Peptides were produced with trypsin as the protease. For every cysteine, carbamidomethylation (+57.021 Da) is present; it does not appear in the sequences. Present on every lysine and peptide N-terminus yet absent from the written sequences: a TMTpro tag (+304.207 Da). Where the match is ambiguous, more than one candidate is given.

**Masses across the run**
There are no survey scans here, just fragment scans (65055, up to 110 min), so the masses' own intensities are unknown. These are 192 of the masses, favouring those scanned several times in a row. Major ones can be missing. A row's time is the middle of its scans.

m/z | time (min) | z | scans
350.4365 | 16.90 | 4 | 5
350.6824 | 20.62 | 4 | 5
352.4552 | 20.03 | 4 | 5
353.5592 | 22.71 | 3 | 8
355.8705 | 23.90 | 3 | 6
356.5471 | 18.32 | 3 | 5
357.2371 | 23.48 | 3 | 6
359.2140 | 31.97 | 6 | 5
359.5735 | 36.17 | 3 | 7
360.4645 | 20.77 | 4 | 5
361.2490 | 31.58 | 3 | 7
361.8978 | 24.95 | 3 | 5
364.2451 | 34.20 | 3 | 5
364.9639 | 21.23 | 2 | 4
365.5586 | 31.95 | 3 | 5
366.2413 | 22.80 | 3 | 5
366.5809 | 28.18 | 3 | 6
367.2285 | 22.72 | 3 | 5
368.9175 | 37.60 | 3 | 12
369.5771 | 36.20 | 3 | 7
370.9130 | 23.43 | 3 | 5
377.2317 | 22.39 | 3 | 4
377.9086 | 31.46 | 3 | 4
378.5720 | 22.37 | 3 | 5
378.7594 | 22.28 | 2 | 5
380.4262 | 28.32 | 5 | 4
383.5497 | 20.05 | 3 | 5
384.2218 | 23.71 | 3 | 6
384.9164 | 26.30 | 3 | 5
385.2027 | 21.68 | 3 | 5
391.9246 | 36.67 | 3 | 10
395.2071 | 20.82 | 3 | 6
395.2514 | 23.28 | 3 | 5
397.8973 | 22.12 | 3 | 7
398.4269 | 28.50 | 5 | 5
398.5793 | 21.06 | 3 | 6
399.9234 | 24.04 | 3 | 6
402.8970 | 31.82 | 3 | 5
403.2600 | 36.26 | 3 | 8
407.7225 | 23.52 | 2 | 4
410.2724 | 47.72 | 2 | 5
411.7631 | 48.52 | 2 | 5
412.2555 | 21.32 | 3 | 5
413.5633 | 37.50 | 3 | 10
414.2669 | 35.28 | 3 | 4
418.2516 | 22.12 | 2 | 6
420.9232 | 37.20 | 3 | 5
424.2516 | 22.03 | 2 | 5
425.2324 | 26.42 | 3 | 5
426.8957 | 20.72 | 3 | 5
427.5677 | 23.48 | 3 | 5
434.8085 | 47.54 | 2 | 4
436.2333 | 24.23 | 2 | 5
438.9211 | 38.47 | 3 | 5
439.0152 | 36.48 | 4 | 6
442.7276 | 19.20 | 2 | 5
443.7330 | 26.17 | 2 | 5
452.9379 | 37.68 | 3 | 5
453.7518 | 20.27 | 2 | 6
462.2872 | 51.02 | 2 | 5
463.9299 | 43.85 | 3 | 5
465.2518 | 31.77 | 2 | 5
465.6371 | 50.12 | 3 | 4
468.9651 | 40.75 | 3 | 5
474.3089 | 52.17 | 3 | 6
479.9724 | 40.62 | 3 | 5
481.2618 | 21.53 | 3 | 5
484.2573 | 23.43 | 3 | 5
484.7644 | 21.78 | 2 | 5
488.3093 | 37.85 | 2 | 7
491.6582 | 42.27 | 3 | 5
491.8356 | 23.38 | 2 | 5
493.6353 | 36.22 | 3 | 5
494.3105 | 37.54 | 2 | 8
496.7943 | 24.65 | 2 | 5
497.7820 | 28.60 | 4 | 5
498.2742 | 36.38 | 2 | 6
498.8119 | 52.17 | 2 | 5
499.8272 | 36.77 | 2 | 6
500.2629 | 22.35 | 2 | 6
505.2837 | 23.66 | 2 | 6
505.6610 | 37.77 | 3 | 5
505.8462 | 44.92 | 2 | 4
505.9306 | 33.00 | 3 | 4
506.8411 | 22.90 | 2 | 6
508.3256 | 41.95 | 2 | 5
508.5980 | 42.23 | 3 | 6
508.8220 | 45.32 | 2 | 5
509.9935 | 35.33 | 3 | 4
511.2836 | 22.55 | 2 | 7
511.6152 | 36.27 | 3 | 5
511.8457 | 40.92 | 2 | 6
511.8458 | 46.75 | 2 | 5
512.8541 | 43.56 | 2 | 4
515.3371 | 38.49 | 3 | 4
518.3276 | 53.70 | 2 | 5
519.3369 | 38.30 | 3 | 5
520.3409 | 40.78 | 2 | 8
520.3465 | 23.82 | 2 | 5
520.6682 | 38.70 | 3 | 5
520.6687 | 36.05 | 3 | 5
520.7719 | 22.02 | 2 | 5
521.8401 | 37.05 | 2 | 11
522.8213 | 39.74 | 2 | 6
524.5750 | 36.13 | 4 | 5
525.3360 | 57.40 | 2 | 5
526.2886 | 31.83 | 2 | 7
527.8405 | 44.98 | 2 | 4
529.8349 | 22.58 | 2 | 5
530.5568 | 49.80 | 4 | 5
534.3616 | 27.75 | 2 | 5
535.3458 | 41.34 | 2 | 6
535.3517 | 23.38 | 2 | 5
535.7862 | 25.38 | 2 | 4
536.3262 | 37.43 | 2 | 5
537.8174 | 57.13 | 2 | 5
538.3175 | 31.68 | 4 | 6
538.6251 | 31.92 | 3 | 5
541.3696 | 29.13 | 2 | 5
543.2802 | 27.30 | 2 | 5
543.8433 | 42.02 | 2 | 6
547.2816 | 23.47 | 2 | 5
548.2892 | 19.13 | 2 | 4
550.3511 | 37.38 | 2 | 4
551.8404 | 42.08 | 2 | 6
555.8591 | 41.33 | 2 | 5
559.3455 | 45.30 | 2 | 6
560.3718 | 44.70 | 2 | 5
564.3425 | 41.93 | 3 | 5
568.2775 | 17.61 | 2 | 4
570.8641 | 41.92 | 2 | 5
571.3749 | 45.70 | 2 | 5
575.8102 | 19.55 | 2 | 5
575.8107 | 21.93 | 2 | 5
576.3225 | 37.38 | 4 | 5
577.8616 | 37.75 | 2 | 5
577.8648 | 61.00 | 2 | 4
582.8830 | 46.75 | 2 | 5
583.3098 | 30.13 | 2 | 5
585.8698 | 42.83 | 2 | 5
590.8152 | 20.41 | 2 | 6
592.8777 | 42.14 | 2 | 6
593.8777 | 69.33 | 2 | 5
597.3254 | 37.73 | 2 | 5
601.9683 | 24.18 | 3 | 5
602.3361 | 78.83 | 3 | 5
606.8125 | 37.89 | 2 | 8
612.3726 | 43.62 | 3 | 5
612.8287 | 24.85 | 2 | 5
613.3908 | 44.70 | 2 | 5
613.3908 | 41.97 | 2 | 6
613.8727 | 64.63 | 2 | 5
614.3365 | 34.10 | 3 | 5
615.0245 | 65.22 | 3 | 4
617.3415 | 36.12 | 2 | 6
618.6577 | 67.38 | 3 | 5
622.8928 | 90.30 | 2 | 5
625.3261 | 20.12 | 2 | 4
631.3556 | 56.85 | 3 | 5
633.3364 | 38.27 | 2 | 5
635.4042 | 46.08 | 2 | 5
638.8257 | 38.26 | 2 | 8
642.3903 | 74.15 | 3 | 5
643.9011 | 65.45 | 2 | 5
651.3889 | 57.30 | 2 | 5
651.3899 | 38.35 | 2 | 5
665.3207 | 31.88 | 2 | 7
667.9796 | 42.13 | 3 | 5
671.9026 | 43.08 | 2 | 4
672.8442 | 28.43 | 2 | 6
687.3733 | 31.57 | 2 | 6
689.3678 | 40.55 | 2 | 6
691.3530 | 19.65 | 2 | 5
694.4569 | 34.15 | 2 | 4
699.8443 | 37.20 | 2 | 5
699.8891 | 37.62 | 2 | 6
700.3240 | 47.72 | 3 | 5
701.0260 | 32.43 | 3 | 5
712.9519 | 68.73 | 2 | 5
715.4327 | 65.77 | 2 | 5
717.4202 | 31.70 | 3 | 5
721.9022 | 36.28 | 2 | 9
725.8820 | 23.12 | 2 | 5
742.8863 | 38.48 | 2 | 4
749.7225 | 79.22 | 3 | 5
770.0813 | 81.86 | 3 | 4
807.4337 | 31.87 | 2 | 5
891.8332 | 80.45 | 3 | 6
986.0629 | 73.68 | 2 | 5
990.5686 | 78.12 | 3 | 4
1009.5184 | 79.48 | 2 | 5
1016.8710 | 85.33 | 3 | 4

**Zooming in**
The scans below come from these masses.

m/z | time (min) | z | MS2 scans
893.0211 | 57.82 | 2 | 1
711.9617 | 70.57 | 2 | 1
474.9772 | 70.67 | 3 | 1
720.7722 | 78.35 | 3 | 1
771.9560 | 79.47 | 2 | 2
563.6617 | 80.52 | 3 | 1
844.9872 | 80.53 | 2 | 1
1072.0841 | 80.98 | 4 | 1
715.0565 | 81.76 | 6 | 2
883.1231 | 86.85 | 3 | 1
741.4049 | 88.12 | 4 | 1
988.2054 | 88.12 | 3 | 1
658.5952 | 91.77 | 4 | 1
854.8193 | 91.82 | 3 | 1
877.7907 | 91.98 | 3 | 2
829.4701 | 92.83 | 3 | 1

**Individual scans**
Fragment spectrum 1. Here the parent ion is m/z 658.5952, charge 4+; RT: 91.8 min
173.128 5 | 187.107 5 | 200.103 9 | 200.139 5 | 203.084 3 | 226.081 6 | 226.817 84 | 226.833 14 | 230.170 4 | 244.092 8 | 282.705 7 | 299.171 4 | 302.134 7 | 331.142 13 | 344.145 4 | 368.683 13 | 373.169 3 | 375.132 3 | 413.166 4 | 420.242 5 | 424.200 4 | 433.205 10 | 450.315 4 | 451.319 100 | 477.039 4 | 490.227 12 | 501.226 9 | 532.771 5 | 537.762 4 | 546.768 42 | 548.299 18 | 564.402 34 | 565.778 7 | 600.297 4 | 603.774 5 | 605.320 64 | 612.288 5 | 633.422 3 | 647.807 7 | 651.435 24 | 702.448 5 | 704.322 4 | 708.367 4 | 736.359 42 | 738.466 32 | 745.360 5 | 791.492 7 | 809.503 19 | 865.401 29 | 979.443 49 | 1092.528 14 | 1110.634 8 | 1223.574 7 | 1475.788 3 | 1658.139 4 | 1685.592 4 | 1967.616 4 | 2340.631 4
Proposed sequence: DGAGMENLMAQVSDVASSLK [near certain, 99%]
Marked peaks:
187.107: internal VS
200.103: internal AQ
203.084: internal MA
226.081: internal EN-H2O
244.092: internal EN
282.705: y2^2
299.171: internal AQV
302.134: internal VSD
331.142: internal MAQ
373.169: internal SDVA
375.132: internal MEN
420.242: b1
451.319: y1
548.299: b3
564.402: y2
605.320: b4
633.422: y3-H2O
651.435: y3
708.367: a5
736.359: b5
738.466: y4
791.492: y5-H2O
809.503: y5
865.401: b6
979.443: b7
1092.528: b8
1110.634: y8
1223.574: b9

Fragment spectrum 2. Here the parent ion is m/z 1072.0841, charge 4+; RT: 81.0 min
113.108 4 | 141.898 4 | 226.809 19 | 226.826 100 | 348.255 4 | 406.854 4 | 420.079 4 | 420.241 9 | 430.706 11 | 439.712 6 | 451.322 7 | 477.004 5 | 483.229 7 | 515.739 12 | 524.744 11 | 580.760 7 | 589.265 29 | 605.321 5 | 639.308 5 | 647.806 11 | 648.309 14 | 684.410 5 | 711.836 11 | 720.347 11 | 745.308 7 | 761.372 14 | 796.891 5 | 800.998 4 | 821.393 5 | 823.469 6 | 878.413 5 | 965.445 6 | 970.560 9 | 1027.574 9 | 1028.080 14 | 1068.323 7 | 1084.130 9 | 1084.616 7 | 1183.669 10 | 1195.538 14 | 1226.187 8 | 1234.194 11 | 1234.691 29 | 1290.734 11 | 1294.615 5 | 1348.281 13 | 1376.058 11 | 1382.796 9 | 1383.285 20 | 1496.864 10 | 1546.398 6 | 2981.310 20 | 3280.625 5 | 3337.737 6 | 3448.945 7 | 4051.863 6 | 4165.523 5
Proposed sequence: DANDTGSTEVQVALLTAQINHLQGHFAEHKK [near certain, 99%]
Marked peaks:
420.241: b1
451.322: y1
605.321: b3
684.410: y6^2
720.347: b4
821.393: b5
878.413: b6
965.445: b7
970.560: y11^2
1027.574: y12^2
1028.080: y12^2+i
1084.130: y13^2
1183.669: y15^2
1195.538: b9
1234.194: y16^2
1234.691: y16^2+i
1290.734: y17^2
1294.615: b10
1382.796: y19^2

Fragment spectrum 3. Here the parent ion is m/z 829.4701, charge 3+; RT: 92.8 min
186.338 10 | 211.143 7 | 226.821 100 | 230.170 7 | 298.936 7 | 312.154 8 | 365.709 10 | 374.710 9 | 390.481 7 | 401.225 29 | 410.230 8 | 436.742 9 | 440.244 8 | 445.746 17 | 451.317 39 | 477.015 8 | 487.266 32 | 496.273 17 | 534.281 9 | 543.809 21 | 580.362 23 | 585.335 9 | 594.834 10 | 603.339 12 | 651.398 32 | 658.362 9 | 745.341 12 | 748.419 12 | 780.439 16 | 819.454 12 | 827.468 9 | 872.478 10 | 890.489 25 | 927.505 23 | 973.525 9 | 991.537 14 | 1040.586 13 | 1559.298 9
Proposed sequence: NDITAATLTQIIFEAEK [near certain, 99%]
Marked peaks:
451.317: y1
534.281: b2
580.362: y2
651.398: y3
748.419: b4
780.439: y4
819.454: b5
872.478: b6-H2O
890.489: b6
927.505: y5
973.525: b7-H2O
991.537: b7
1040.586: y6

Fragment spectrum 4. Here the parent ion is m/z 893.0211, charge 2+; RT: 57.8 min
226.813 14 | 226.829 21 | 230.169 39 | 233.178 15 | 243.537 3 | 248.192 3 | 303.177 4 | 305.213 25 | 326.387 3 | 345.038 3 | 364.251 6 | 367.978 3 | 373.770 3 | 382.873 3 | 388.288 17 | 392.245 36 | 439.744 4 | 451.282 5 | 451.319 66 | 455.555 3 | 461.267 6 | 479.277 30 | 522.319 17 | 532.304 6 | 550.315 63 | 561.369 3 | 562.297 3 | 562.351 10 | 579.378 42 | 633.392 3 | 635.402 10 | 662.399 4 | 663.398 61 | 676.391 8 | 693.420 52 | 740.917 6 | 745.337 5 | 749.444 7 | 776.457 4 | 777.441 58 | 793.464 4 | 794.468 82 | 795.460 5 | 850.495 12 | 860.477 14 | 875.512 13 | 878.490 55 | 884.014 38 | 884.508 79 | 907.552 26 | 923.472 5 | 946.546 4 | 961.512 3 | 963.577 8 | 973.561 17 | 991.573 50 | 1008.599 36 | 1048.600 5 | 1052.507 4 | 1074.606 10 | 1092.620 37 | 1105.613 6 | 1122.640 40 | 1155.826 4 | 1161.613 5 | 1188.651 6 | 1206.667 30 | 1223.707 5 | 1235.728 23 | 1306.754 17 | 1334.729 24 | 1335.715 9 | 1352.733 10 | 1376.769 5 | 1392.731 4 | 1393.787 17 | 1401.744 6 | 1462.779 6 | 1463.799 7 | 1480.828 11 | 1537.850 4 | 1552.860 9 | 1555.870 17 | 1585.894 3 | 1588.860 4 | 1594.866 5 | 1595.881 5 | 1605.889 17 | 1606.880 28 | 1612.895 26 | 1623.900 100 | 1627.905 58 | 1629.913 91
Proposed sequence: SSALNTLTNQK [near certain, 99%]
Marked peaks:
305.213: whole tag
364.251: a1
392.245: b1
451.282: a2
451.319: y1
461.267: b2-H2O
479.277: b2
522.319: a3
532.304: b3-H2O
550.315: b3
561.369: y2-H2O
562.351: y2-NH3
579.378: y2
635.402: a4
663.398: b4
676.391: y3-NH3
693.420: y3
749.444: a5
776.457: y4-H2O
777.441: b5
794.468: y4
850.495: a6
860.477: b6-H2O
878.490: b6
884.014: p-H2O^2
884.508: p-NH3^2
907.552: y5
963.577: a7
973.561: b7-H2O
991.573: b7
1008.599: y6
1074.606: b8-H2O
1092.620: b8
1105.613: y7-NH3
1122.640: y7
1188.651: b9-H2O
1206.667: b9
1235.728: y8
1306.754: y9
1334.729: b10
1376.769: y10-NH3
1393.787: y10

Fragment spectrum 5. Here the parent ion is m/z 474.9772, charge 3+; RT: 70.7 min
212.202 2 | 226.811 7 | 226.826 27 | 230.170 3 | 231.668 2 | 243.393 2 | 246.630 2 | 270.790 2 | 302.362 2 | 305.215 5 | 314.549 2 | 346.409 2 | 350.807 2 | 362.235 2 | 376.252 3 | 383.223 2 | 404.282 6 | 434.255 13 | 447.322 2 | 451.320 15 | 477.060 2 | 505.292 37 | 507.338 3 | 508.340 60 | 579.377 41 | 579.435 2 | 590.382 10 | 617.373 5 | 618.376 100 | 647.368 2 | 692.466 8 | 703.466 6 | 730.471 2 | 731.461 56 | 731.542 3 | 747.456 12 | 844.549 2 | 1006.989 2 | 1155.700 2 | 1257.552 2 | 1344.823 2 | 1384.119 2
Proposed sequence: EALILAGK [near certain, 99%]
Marked peaks:
305.215: whole tag
434.255: b1
451.320: y1
505.292: b2
508.340: y2
579.377: y3
590.382: a3
618.376: b3
692.466: y4
703.466: a4
731.461: b4
844.549: b5

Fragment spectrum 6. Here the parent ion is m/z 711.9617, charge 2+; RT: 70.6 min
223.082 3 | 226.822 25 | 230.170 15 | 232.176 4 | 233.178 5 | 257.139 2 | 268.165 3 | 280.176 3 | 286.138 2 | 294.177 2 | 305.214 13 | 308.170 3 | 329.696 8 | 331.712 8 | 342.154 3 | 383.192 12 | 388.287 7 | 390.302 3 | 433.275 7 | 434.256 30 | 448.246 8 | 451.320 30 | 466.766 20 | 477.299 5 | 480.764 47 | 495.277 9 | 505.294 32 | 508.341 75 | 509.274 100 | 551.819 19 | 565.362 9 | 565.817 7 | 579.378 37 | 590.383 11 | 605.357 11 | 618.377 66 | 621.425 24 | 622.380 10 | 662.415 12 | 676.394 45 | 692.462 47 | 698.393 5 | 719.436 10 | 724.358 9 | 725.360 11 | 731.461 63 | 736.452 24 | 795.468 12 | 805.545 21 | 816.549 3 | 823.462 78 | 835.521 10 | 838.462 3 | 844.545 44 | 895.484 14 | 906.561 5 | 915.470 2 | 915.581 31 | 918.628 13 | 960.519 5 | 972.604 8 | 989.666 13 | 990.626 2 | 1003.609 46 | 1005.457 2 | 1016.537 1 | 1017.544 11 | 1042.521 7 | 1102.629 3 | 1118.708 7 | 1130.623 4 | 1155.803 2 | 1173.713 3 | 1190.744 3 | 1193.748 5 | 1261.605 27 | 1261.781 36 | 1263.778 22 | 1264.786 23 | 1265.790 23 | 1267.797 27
The same neutral mass as scan 5, at another charge and at about the same time. Shared peaks include that scan's b2, b3, b4, b5, y1, y2, y3 and y4.
Proposed sequence: EALILAGK [near certain, 99%]
Marked peaks:
305.214: whole tag
434.256: b1
451.320: y1
477.299: a2
505.294: b2
508.341: y2
579.378: y3
590.383: a3
618.377: b3
692.462: y4
731.461: b4
805.545: y5
816.549: a5
844.545: b5
915.581: b6
918.628: y6
972.604: b7
989.666: y7
Likely co-fragmented peptide: QATAFHGIPAVDLGK [z=3] - b3 605.357, y3 621.425, b4 676.394, y4 736.452, b5 823.462, y5 835.521, y6 906.561, b6 960.519, y7 1003.609, b7 1017.544, b8 1130.623, y9 1173.713

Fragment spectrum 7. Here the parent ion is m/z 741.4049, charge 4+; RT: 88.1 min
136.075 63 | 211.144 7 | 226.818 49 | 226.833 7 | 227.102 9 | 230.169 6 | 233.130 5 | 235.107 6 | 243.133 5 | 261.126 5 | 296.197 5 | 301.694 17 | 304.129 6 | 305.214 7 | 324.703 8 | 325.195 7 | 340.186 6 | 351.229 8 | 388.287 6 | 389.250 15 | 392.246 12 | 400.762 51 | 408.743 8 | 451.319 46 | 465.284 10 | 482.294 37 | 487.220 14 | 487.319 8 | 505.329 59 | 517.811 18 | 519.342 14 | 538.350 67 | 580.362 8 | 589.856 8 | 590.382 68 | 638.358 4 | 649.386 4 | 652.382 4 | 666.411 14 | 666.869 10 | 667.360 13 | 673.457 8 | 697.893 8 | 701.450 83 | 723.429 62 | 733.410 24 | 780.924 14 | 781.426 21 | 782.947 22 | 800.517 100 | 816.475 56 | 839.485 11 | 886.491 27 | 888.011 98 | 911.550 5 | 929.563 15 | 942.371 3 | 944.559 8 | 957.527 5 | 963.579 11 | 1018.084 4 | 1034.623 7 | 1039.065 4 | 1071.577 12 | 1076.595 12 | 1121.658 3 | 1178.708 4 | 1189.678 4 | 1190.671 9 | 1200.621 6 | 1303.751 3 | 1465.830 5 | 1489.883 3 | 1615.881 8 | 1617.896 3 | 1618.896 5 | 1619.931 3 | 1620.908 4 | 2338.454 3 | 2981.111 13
Proposed sequence: SIPVVYASSIQAELENAYGQSK [near certain, 99%]
Marked peaks:
136.075: imm Y
211.144: internal IP
235.107: internal YA
243.133: internal EL
296.197: internal PVV
305.214: whole tag
324.703: y3-H2O^2
325.195: y3-NH3^2
392.246: b1
451.319: y1
487.319: b2-H2O
505.329: b2
538.350: y2
649.386: y3-NH3
666.411: y3
673.457: a4
701.450: b4
723.429: y4
800.517: b5
886.491: y5
957.527: y6
963.579: b6
1034.623: b7
1071.577: y7
1121.658: b8
1190.671: b9-H2O
1200.621: y8
1303.751: b10-H2O
Likely co-fragmented peptide: TLAPEIM(ox)IPLVATDKELDTLR [z=4] - y3 389.250, b2 519.342, b3 590.382, b5 816.475, b6 929.563, b7 1076.595, y7 1178.708, b8 1189.678

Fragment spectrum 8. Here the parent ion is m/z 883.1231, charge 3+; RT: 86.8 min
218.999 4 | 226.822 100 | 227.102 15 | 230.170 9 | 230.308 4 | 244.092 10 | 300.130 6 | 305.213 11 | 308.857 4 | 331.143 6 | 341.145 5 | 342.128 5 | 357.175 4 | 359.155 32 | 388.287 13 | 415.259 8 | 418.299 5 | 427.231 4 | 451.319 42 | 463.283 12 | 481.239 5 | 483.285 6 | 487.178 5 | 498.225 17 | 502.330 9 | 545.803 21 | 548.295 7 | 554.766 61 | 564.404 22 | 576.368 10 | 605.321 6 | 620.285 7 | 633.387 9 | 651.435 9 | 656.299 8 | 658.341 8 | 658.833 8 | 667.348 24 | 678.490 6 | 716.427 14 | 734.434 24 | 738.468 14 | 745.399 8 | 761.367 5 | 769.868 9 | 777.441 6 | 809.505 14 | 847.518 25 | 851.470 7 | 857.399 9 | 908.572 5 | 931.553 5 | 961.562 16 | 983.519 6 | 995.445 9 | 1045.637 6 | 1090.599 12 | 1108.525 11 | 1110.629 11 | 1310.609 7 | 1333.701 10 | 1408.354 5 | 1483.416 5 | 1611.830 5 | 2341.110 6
Against scan 1, the neutral mass is about 16.00 Da heavier. Shared peaks include scan 1's b3, b4, y1, y2, y3, y4, y5 and y8. Moved by the same mass: that scan's b7 to 995.445, b8 to 1108.525.
Proposed sequence: DGAGM(ox)ENLMAQVSDVASSLK [near certain, 99%]
Marked peaks:
305.213: whole tag
451.319: y1
548.295: b3
564.404: y2
605.321: b4
651.435: y3
738.468: y4
809.505: y5
908.572: y6
995.445: b7
1108.525: b8
1110.629: y8
1310.609: b10

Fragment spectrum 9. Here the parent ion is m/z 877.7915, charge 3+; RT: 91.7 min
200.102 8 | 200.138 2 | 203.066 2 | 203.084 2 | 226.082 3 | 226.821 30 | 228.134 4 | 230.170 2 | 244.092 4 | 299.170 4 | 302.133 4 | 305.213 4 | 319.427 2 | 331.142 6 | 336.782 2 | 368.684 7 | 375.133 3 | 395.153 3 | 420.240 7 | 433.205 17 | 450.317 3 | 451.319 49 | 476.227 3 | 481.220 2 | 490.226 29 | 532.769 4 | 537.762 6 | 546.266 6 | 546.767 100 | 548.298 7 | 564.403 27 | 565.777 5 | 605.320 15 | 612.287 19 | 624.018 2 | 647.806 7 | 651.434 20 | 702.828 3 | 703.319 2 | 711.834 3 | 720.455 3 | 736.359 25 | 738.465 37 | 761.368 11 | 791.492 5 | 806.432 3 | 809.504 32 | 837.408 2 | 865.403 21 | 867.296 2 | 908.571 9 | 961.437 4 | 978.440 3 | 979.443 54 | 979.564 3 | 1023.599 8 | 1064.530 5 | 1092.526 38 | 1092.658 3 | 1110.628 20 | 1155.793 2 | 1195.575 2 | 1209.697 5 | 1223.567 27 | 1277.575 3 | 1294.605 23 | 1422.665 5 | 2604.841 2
Same neutral mass as scan 1, in a different charge state and at about the same time. The peaks in common include scan 1's b8, b9, y1, y2, y3, y4, y5 and y8.
Proposed sequence: DGAGMENLMAQVSDVASSLK [near certain, 99%]
Marked peaks:
200.102: internal AQ
200.138: internal NL-CO
203.066: internal SD
203.084: internal MA
226.082: internal EN-H2O
228.134: internal NL
244.092: internal EN
299.170: internal AQV
302.133: internal VSD
305.213: whole tag
331.142: internal MAQ
375.133: internal MEN
420.240: b1
451.319: y1
548.298: b3
564.403: y2
605.320: b4
651.434: y3
720.455: y4-H2O
736.359: b5
738.465: y4
791.492: y5-H2O
809.504: y5
837.408: a6
865.403: b6
908.571: y6
961.437: b7-H2O
979.443: b7
1023.599: y7
1064.530: a8
1092.526: b8
1110.628: y8
1195.575: a9
1209.697: y9
1223.567: b9
1277.575: b10-NH3
1294.605: b10
1422.665: b11

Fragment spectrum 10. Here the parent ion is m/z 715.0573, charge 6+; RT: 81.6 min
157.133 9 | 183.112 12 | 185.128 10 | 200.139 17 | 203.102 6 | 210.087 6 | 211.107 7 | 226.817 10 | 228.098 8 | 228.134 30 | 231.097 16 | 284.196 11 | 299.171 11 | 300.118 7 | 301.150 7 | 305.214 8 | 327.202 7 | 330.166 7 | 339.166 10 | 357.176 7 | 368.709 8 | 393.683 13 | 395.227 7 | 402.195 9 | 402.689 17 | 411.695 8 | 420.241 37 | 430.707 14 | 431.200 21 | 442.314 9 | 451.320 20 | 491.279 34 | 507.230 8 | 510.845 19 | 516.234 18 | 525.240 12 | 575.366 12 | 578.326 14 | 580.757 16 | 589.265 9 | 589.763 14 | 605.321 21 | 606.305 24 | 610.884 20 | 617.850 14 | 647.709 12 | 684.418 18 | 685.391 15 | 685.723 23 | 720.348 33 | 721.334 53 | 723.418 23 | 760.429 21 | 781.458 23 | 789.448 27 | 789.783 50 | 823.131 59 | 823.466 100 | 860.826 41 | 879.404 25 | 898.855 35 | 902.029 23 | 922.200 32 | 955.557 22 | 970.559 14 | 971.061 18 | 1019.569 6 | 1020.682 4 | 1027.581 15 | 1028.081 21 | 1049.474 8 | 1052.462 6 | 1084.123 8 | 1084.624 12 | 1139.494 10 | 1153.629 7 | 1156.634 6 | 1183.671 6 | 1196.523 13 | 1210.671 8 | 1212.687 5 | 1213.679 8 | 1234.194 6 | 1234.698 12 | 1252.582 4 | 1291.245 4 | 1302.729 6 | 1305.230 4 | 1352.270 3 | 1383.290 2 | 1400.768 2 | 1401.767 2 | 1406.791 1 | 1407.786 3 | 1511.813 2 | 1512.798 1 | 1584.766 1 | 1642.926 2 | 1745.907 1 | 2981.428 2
Same neutral mass as scan 2, at another charge. The peaks in common include scan 2's b4, y1, y6^2, y11^2, y12^2, y13^2, y15^2 and y16^2.
Proposed sequence: DANDTGSTEVQVALLTAQINHLQGHFAEHKK [near certain, 99%]
Marked peaks:
284.196: internal VAL
299.171: internal QVA
301.150: internal TAQ
305.214: whole tag
327.202: internal VQV
330.166: internal TEV
339.166: internal EVQ-H2O
357.176: internal EVQ
420.241: b1
442.314: y2^2
451.320: y1
491.279: b2
510.845: y3^2
575.366: y4^2
605.321: b3
610.884: y5^2
684.418: y6^2
685.391: y12^3
685.723: y12^3+i
720.348: b4
781.458: y8^2
789.448: y15^3
789.783: y15^3+i
823.131: y16^3
823.466: y16^3+i
860.826: y17^3
902.029: y10^2
922.200: y19^3
970.559: y11^2
971.061: y11^2+i
1020.682: y3
1027.581: y12^2
1028.081: y12^2+i
1049.474: b8-NH3
1084.123: y13^2
1084.624: y13^2+i
1183.671: y15^2
1234.194: y16^2
1234.698: y16^2+i

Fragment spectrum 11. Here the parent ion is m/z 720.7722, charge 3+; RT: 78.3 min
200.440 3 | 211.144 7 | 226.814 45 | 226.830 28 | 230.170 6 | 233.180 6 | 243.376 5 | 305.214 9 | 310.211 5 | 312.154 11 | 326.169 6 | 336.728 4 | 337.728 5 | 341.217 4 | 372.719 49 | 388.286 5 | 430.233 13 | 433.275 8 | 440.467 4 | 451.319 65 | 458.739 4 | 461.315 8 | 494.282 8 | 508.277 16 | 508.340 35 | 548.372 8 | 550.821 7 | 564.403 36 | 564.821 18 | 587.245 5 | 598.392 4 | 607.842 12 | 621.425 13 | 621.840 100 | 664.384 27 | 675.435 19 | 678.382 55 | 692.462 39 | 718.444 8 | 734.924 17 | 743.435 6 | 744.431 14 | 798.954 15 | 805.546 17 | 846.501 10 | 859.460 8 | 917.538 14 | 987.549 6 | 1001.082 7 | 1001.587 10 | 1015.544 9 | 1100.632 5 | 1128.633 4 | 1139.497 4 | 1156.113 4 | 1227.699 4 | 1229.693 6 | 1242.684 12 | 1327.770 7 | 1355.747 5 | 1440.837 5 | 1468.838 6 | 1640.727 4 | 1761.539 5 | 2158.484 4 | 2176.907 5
Proposed sequence: RPAN(deam)DGVINLIQIK [near certain, 98%]
Marked peaks:
305.214: whole tag
341.217: internal INL
372.719: b4^2
430.233: b5^2
451.319: y1
458.739: b6^2
461.315: b1
508.277: b7^2
564.403: y2
564.821: b8^2
621.840: b9^2
675.435: y3-NH3
678.382: b10^2
692.462: y3
734.924: b11^2
744.431: b4
798.954: b12^2
805.546: y4
859.460: b5
987.549: a7
1015.544: b7
1100.632: a8
1128.633: b8
1242.684: b9
1327.770: a10
1355.747: b10
1440.837: a11
1468.838: b11

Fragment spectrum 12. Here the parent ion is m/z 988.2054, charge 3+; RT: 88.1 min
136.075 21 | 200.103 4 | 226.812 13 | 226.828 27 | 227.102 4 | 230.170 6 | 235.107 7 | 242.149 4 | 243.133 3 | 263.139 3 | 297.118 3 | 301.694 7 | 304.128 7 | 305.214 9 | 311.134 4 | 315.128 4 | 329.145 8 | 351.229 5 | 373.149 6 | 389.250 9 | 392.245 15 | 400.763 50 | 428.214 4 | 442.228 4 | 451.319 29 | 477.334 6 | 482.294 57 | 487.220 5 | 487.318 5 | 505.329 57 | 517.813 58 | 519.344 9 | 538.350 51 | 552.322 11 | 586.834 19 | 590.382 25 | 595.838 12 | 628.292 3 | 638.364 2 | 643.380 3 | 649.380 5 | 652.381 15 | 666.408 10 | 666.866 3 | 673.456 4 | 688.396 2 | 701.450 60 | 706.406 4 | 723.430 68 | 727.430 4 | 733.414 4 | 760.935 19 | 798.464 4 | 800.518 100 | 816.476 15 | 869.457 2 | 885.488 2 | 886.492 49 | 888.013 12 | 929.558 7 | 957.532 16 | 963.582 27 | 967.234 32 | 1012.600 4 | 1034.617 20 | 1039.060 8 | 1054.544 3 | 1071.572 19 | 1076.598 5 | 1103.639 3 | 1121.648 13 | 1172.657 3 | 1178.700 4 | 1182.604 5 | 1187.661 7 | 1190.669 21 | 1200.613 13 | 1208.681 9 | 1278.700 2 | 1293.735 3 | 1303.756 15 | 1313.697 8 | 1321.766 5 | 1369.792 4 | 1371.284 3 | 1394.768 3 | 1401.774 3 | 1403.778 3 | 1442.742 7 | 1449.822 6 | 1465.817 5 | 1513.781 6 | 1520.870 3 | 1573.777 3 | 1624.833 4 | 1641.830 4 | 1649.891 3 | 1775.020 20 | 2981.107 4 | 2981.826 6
The same neutral mass as scan 7, in a different charge state and at about the same time. The peaks in common include scan 7's y1, y2, y3, y4, y5, y6, y7 and y8.
Proposed sequence: SIPVVYASSIQAELENAYGQSK [near certain, 99%]
Marked peaks:
136.075: imm Y
200.103: internal QA
235.107: internal YA
242.149: internal IQ
243.133: internal EL
263.139: internal VY
297.118: internal ENA-H2O
305.214: whole tag
311.134: internal QAE-H2O
315.128: internal ENA
329.145: internal QAE
392.245: b1
428.214: internal LENA
442.228: internal IQAE
451.319: y1
477.334: a2
487.318: b2-H2O
505.329: b2
538.350: y2
649.380: y3-NH3
666.408: y3
673.456: a4
701.450: b4
706.406: y4-NH3
723.430: y4
800.518: b5
886.492: y5
957.532: y6
963.582: b6
1034.617: b7
1054.544: y7-NH3
1071.572: y7
1103.639: b8-H2O
1121.648: b8
1182.604: y8-H2O
1190.669: b9-H2O
1200.613: y8
1208.681: b9
1303.756: b10-H2O
1313.697: y9
1321.766: b10
1442.742: y10
1449.822: b11
1513.781: y11
1520.870: b12
1641.830: y12
1649.891: b13
Likely co-fragmented peptide: TLAPEIM(ox)IPLVATDKELDTLR [z=3] - y3 389.250, b2 519.344, b3 590.382, b5 816.476, b6 929.558, b7 1076.598, y7 1178.700, y8 1293.735, y9 1394.768, y10 1465.817, y13 1775.020

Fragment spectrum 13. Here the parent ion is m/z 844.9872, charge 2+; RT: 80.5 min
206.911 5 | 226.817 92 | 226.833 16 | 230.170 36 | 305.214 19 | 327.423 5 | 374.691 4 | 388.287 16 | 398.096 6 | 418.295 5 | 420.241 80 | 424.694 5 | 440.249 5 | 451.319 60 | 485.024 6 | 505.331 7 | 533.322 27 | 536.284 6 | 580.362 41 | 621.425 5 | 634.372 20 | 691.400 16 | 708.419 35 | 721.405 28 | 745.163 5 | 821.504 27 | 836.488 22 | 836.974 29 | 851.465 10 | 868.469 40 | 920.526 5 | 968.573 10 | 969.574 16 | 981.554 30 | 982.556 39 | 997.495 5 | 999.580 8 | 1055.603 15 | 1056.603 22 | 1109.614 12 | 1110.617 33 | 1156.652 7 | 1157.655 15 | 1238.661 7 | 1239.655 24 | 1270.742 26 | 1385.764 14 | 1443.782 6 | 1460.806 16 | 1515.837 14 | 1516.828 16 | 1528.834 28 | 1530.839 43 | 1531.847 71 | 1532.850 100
Proposed sequence: DLTSFLQEK [near certain, 99%]
Marked peaks:
305.214: whole tag
420.241: b1
451.319: y1
505.331: a2
533.322: b2
580.362: y2
634.372: b3
691.400: y3-NH3
708.419: y3
721.405: b4
821.504: y4
868.469: b5
968.573: y5
981.554: b6
1055.603: y6
1109.614: b7
1156.652: y7
1238.661: b8

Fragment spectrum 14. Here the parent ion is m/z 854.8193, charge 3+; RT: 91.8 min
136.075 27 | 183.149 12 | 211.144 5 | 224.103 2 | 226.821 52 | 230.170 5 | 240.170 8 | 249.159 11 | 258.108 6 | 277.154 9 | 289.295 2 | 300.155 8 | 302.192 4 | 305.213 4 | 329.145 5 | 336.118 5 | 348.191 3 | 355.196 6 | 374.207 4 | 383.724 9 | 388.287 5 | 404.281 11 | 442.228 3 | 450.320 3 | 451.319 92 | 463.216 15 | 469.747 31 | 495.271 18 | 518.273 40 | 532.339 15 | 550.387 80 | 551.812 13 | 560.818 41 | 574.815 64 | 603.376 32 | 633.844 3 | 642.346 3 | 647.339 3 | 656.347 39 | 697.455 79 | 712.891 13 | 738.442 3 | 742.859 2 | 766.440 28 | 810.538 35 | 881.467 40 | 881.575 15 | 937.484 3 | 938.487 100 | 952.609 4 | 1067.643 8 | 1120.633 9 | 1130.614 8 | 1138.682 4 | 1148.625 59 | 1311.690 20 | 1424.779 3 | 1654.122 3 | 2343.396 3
Proposed sequence: VQAYDGPIYIADAALFVK [near certain, 99%]
Marked peaks:
136.075: imm Y
183.149: internal PI-CO
211.144: internal PI
249.159: internal IY-CO
258.108: internal ADA
277.154: internal IY
300.155: internal IAD
305.213: whole tag
329.145: internal ADAA
336.118: internal YDG
348.191: internal YIA
374.207: internal PIY
404.281: b1
451.319: y1
463.216: internal YIAD
532.339: b2
550.387: y2
603.376: b3
697.455: y3
738.442: a4
766.440: b4
810.538: y4
881.467: b5
881.575: y5
938.487: b6
952.609: y6
1067.643: y7
1120.633: a8
1130.614: b8-H2O
1138.682: y8
1148.625: b8
1311.690: b9
1424.779: b10

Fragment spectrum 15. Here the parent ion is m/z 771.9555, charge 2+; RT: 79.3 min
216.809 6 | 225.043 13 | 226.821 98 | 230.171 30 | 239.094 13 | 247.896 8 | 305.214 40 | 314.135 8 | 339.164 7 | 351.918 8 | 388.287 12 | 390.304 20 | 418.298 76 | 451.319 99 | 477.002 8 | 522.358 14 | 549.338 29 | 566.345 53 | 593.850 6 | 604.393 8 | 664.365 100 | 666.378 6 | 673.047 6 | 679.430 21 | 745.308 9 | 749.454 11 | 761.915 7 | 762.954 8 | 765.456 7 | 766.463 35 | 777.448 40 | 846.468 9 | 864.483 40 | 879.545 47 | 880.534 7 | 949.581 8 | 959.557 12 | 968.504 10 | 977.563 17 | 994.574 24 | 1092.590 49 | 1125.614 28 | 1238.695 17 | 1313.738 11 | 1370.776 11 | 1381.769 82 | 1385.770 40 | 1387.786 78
Proposed sequence: LMDLSIN(deam)K [near certain, 99%]
Marked peaks:
305.214: whole tag
390.304: a1
418.298: b1
451.319: y1
549.338: b2
566.345: y2
664.365: b3
679.430: y3
749.454: a4
762.954: p-H2O^2
766.463: y4
777.448: b4
846.468: b5-H2O
864.483: b5
879.545: y5
959.557: b6-H2O
977.563: b6
994.574: y6
1092.590: b7
1125.614: y7

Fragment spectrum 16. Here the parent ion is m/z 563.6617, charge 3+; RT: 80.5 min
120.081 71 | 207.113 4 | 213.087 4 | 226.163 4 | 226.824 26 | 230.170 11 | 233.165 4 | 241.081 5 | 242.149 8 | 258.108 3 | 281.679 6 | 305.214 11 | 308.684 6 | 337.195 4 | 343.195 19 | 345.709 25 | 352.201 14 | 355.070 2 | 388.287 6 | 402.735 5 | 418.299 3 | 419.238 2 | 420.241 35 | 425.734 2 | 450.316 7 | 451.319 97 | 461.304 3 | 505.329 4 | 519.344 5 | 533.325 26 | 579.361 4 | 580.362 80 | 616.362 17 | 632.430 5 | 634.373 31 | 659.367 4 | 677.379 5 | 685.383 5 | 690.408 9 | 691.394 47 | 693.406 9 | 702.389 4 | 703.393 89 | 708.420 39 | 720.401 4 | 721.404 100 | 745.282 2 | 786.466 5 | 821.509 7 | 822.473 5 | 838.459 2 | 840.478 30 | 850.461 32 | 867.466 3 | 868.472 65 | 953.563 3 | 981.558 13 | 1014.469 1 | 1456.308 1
The same neutral mass as scan 13, in a different charge state and at about the same time. The peaks in common include scan 13's b3, b4, b5, b6, y1, y2, y3 and y4.
Proposed sequence: DLTSFLQEK [near certain, 99%]
Marked peaks:
120.081: imm F
226.163: y1^2
242.149: internal LQ
258.108: internal QE
281.679: y2-H2O^2
305.214: whole tag
345.709: y3-H2O^2
420.241: b1
451.319: y1
505.329: a2
533.325: b2
580.362: y2
616.362: b3-H2O
634.373: b3
690.408: y3-H2O
691.394: y3-NH3
693.406: a4
703.393: b4-H2O
708.420: y3
721.404: b4
821.509: y4
840.478: a5
850.461: b5-H2O
868.472: b5
953.563: a6
981.558: b6

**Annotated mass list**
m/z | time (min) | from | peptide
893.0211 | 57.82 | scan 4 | SSALNTLTNQK
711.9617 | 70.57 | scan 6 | EALILAGK
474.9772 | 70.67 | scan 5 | EALILAGK
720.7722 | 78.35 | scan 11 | RPAN(deam)DGVINLIQIK
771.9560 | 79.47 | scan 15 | LMDLSIN(deam)K
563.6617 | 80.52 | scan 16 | DLTSFLQEK
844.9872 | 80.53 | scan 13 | DLTSFLQEK
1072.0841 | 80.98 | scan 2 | DANDTGSTEVQVALLTAQINHLQGHFAEHKK
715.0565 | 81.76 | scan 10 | DANDTGSTEVQVALLTAQINHLQGHFAEHKK
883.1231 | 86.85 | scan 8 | DGAGM(ox)ENLMAQVSDVASSLK
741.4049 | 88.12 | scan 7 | SIPVVYASSIQAELENAYGQSK
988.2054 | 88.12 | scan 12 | SIPVVYASSIQAELENAYGQSK
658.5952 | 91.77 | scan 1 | DGAGMENLMAQVSDVASSLK
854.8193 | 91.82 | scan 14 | VQAYDGPIYIADAALFVK
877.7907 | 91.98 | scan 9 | DGAGMENLMAQVSDVASSLK
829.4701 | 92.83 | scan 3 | NDITAATLTQIIFEAEK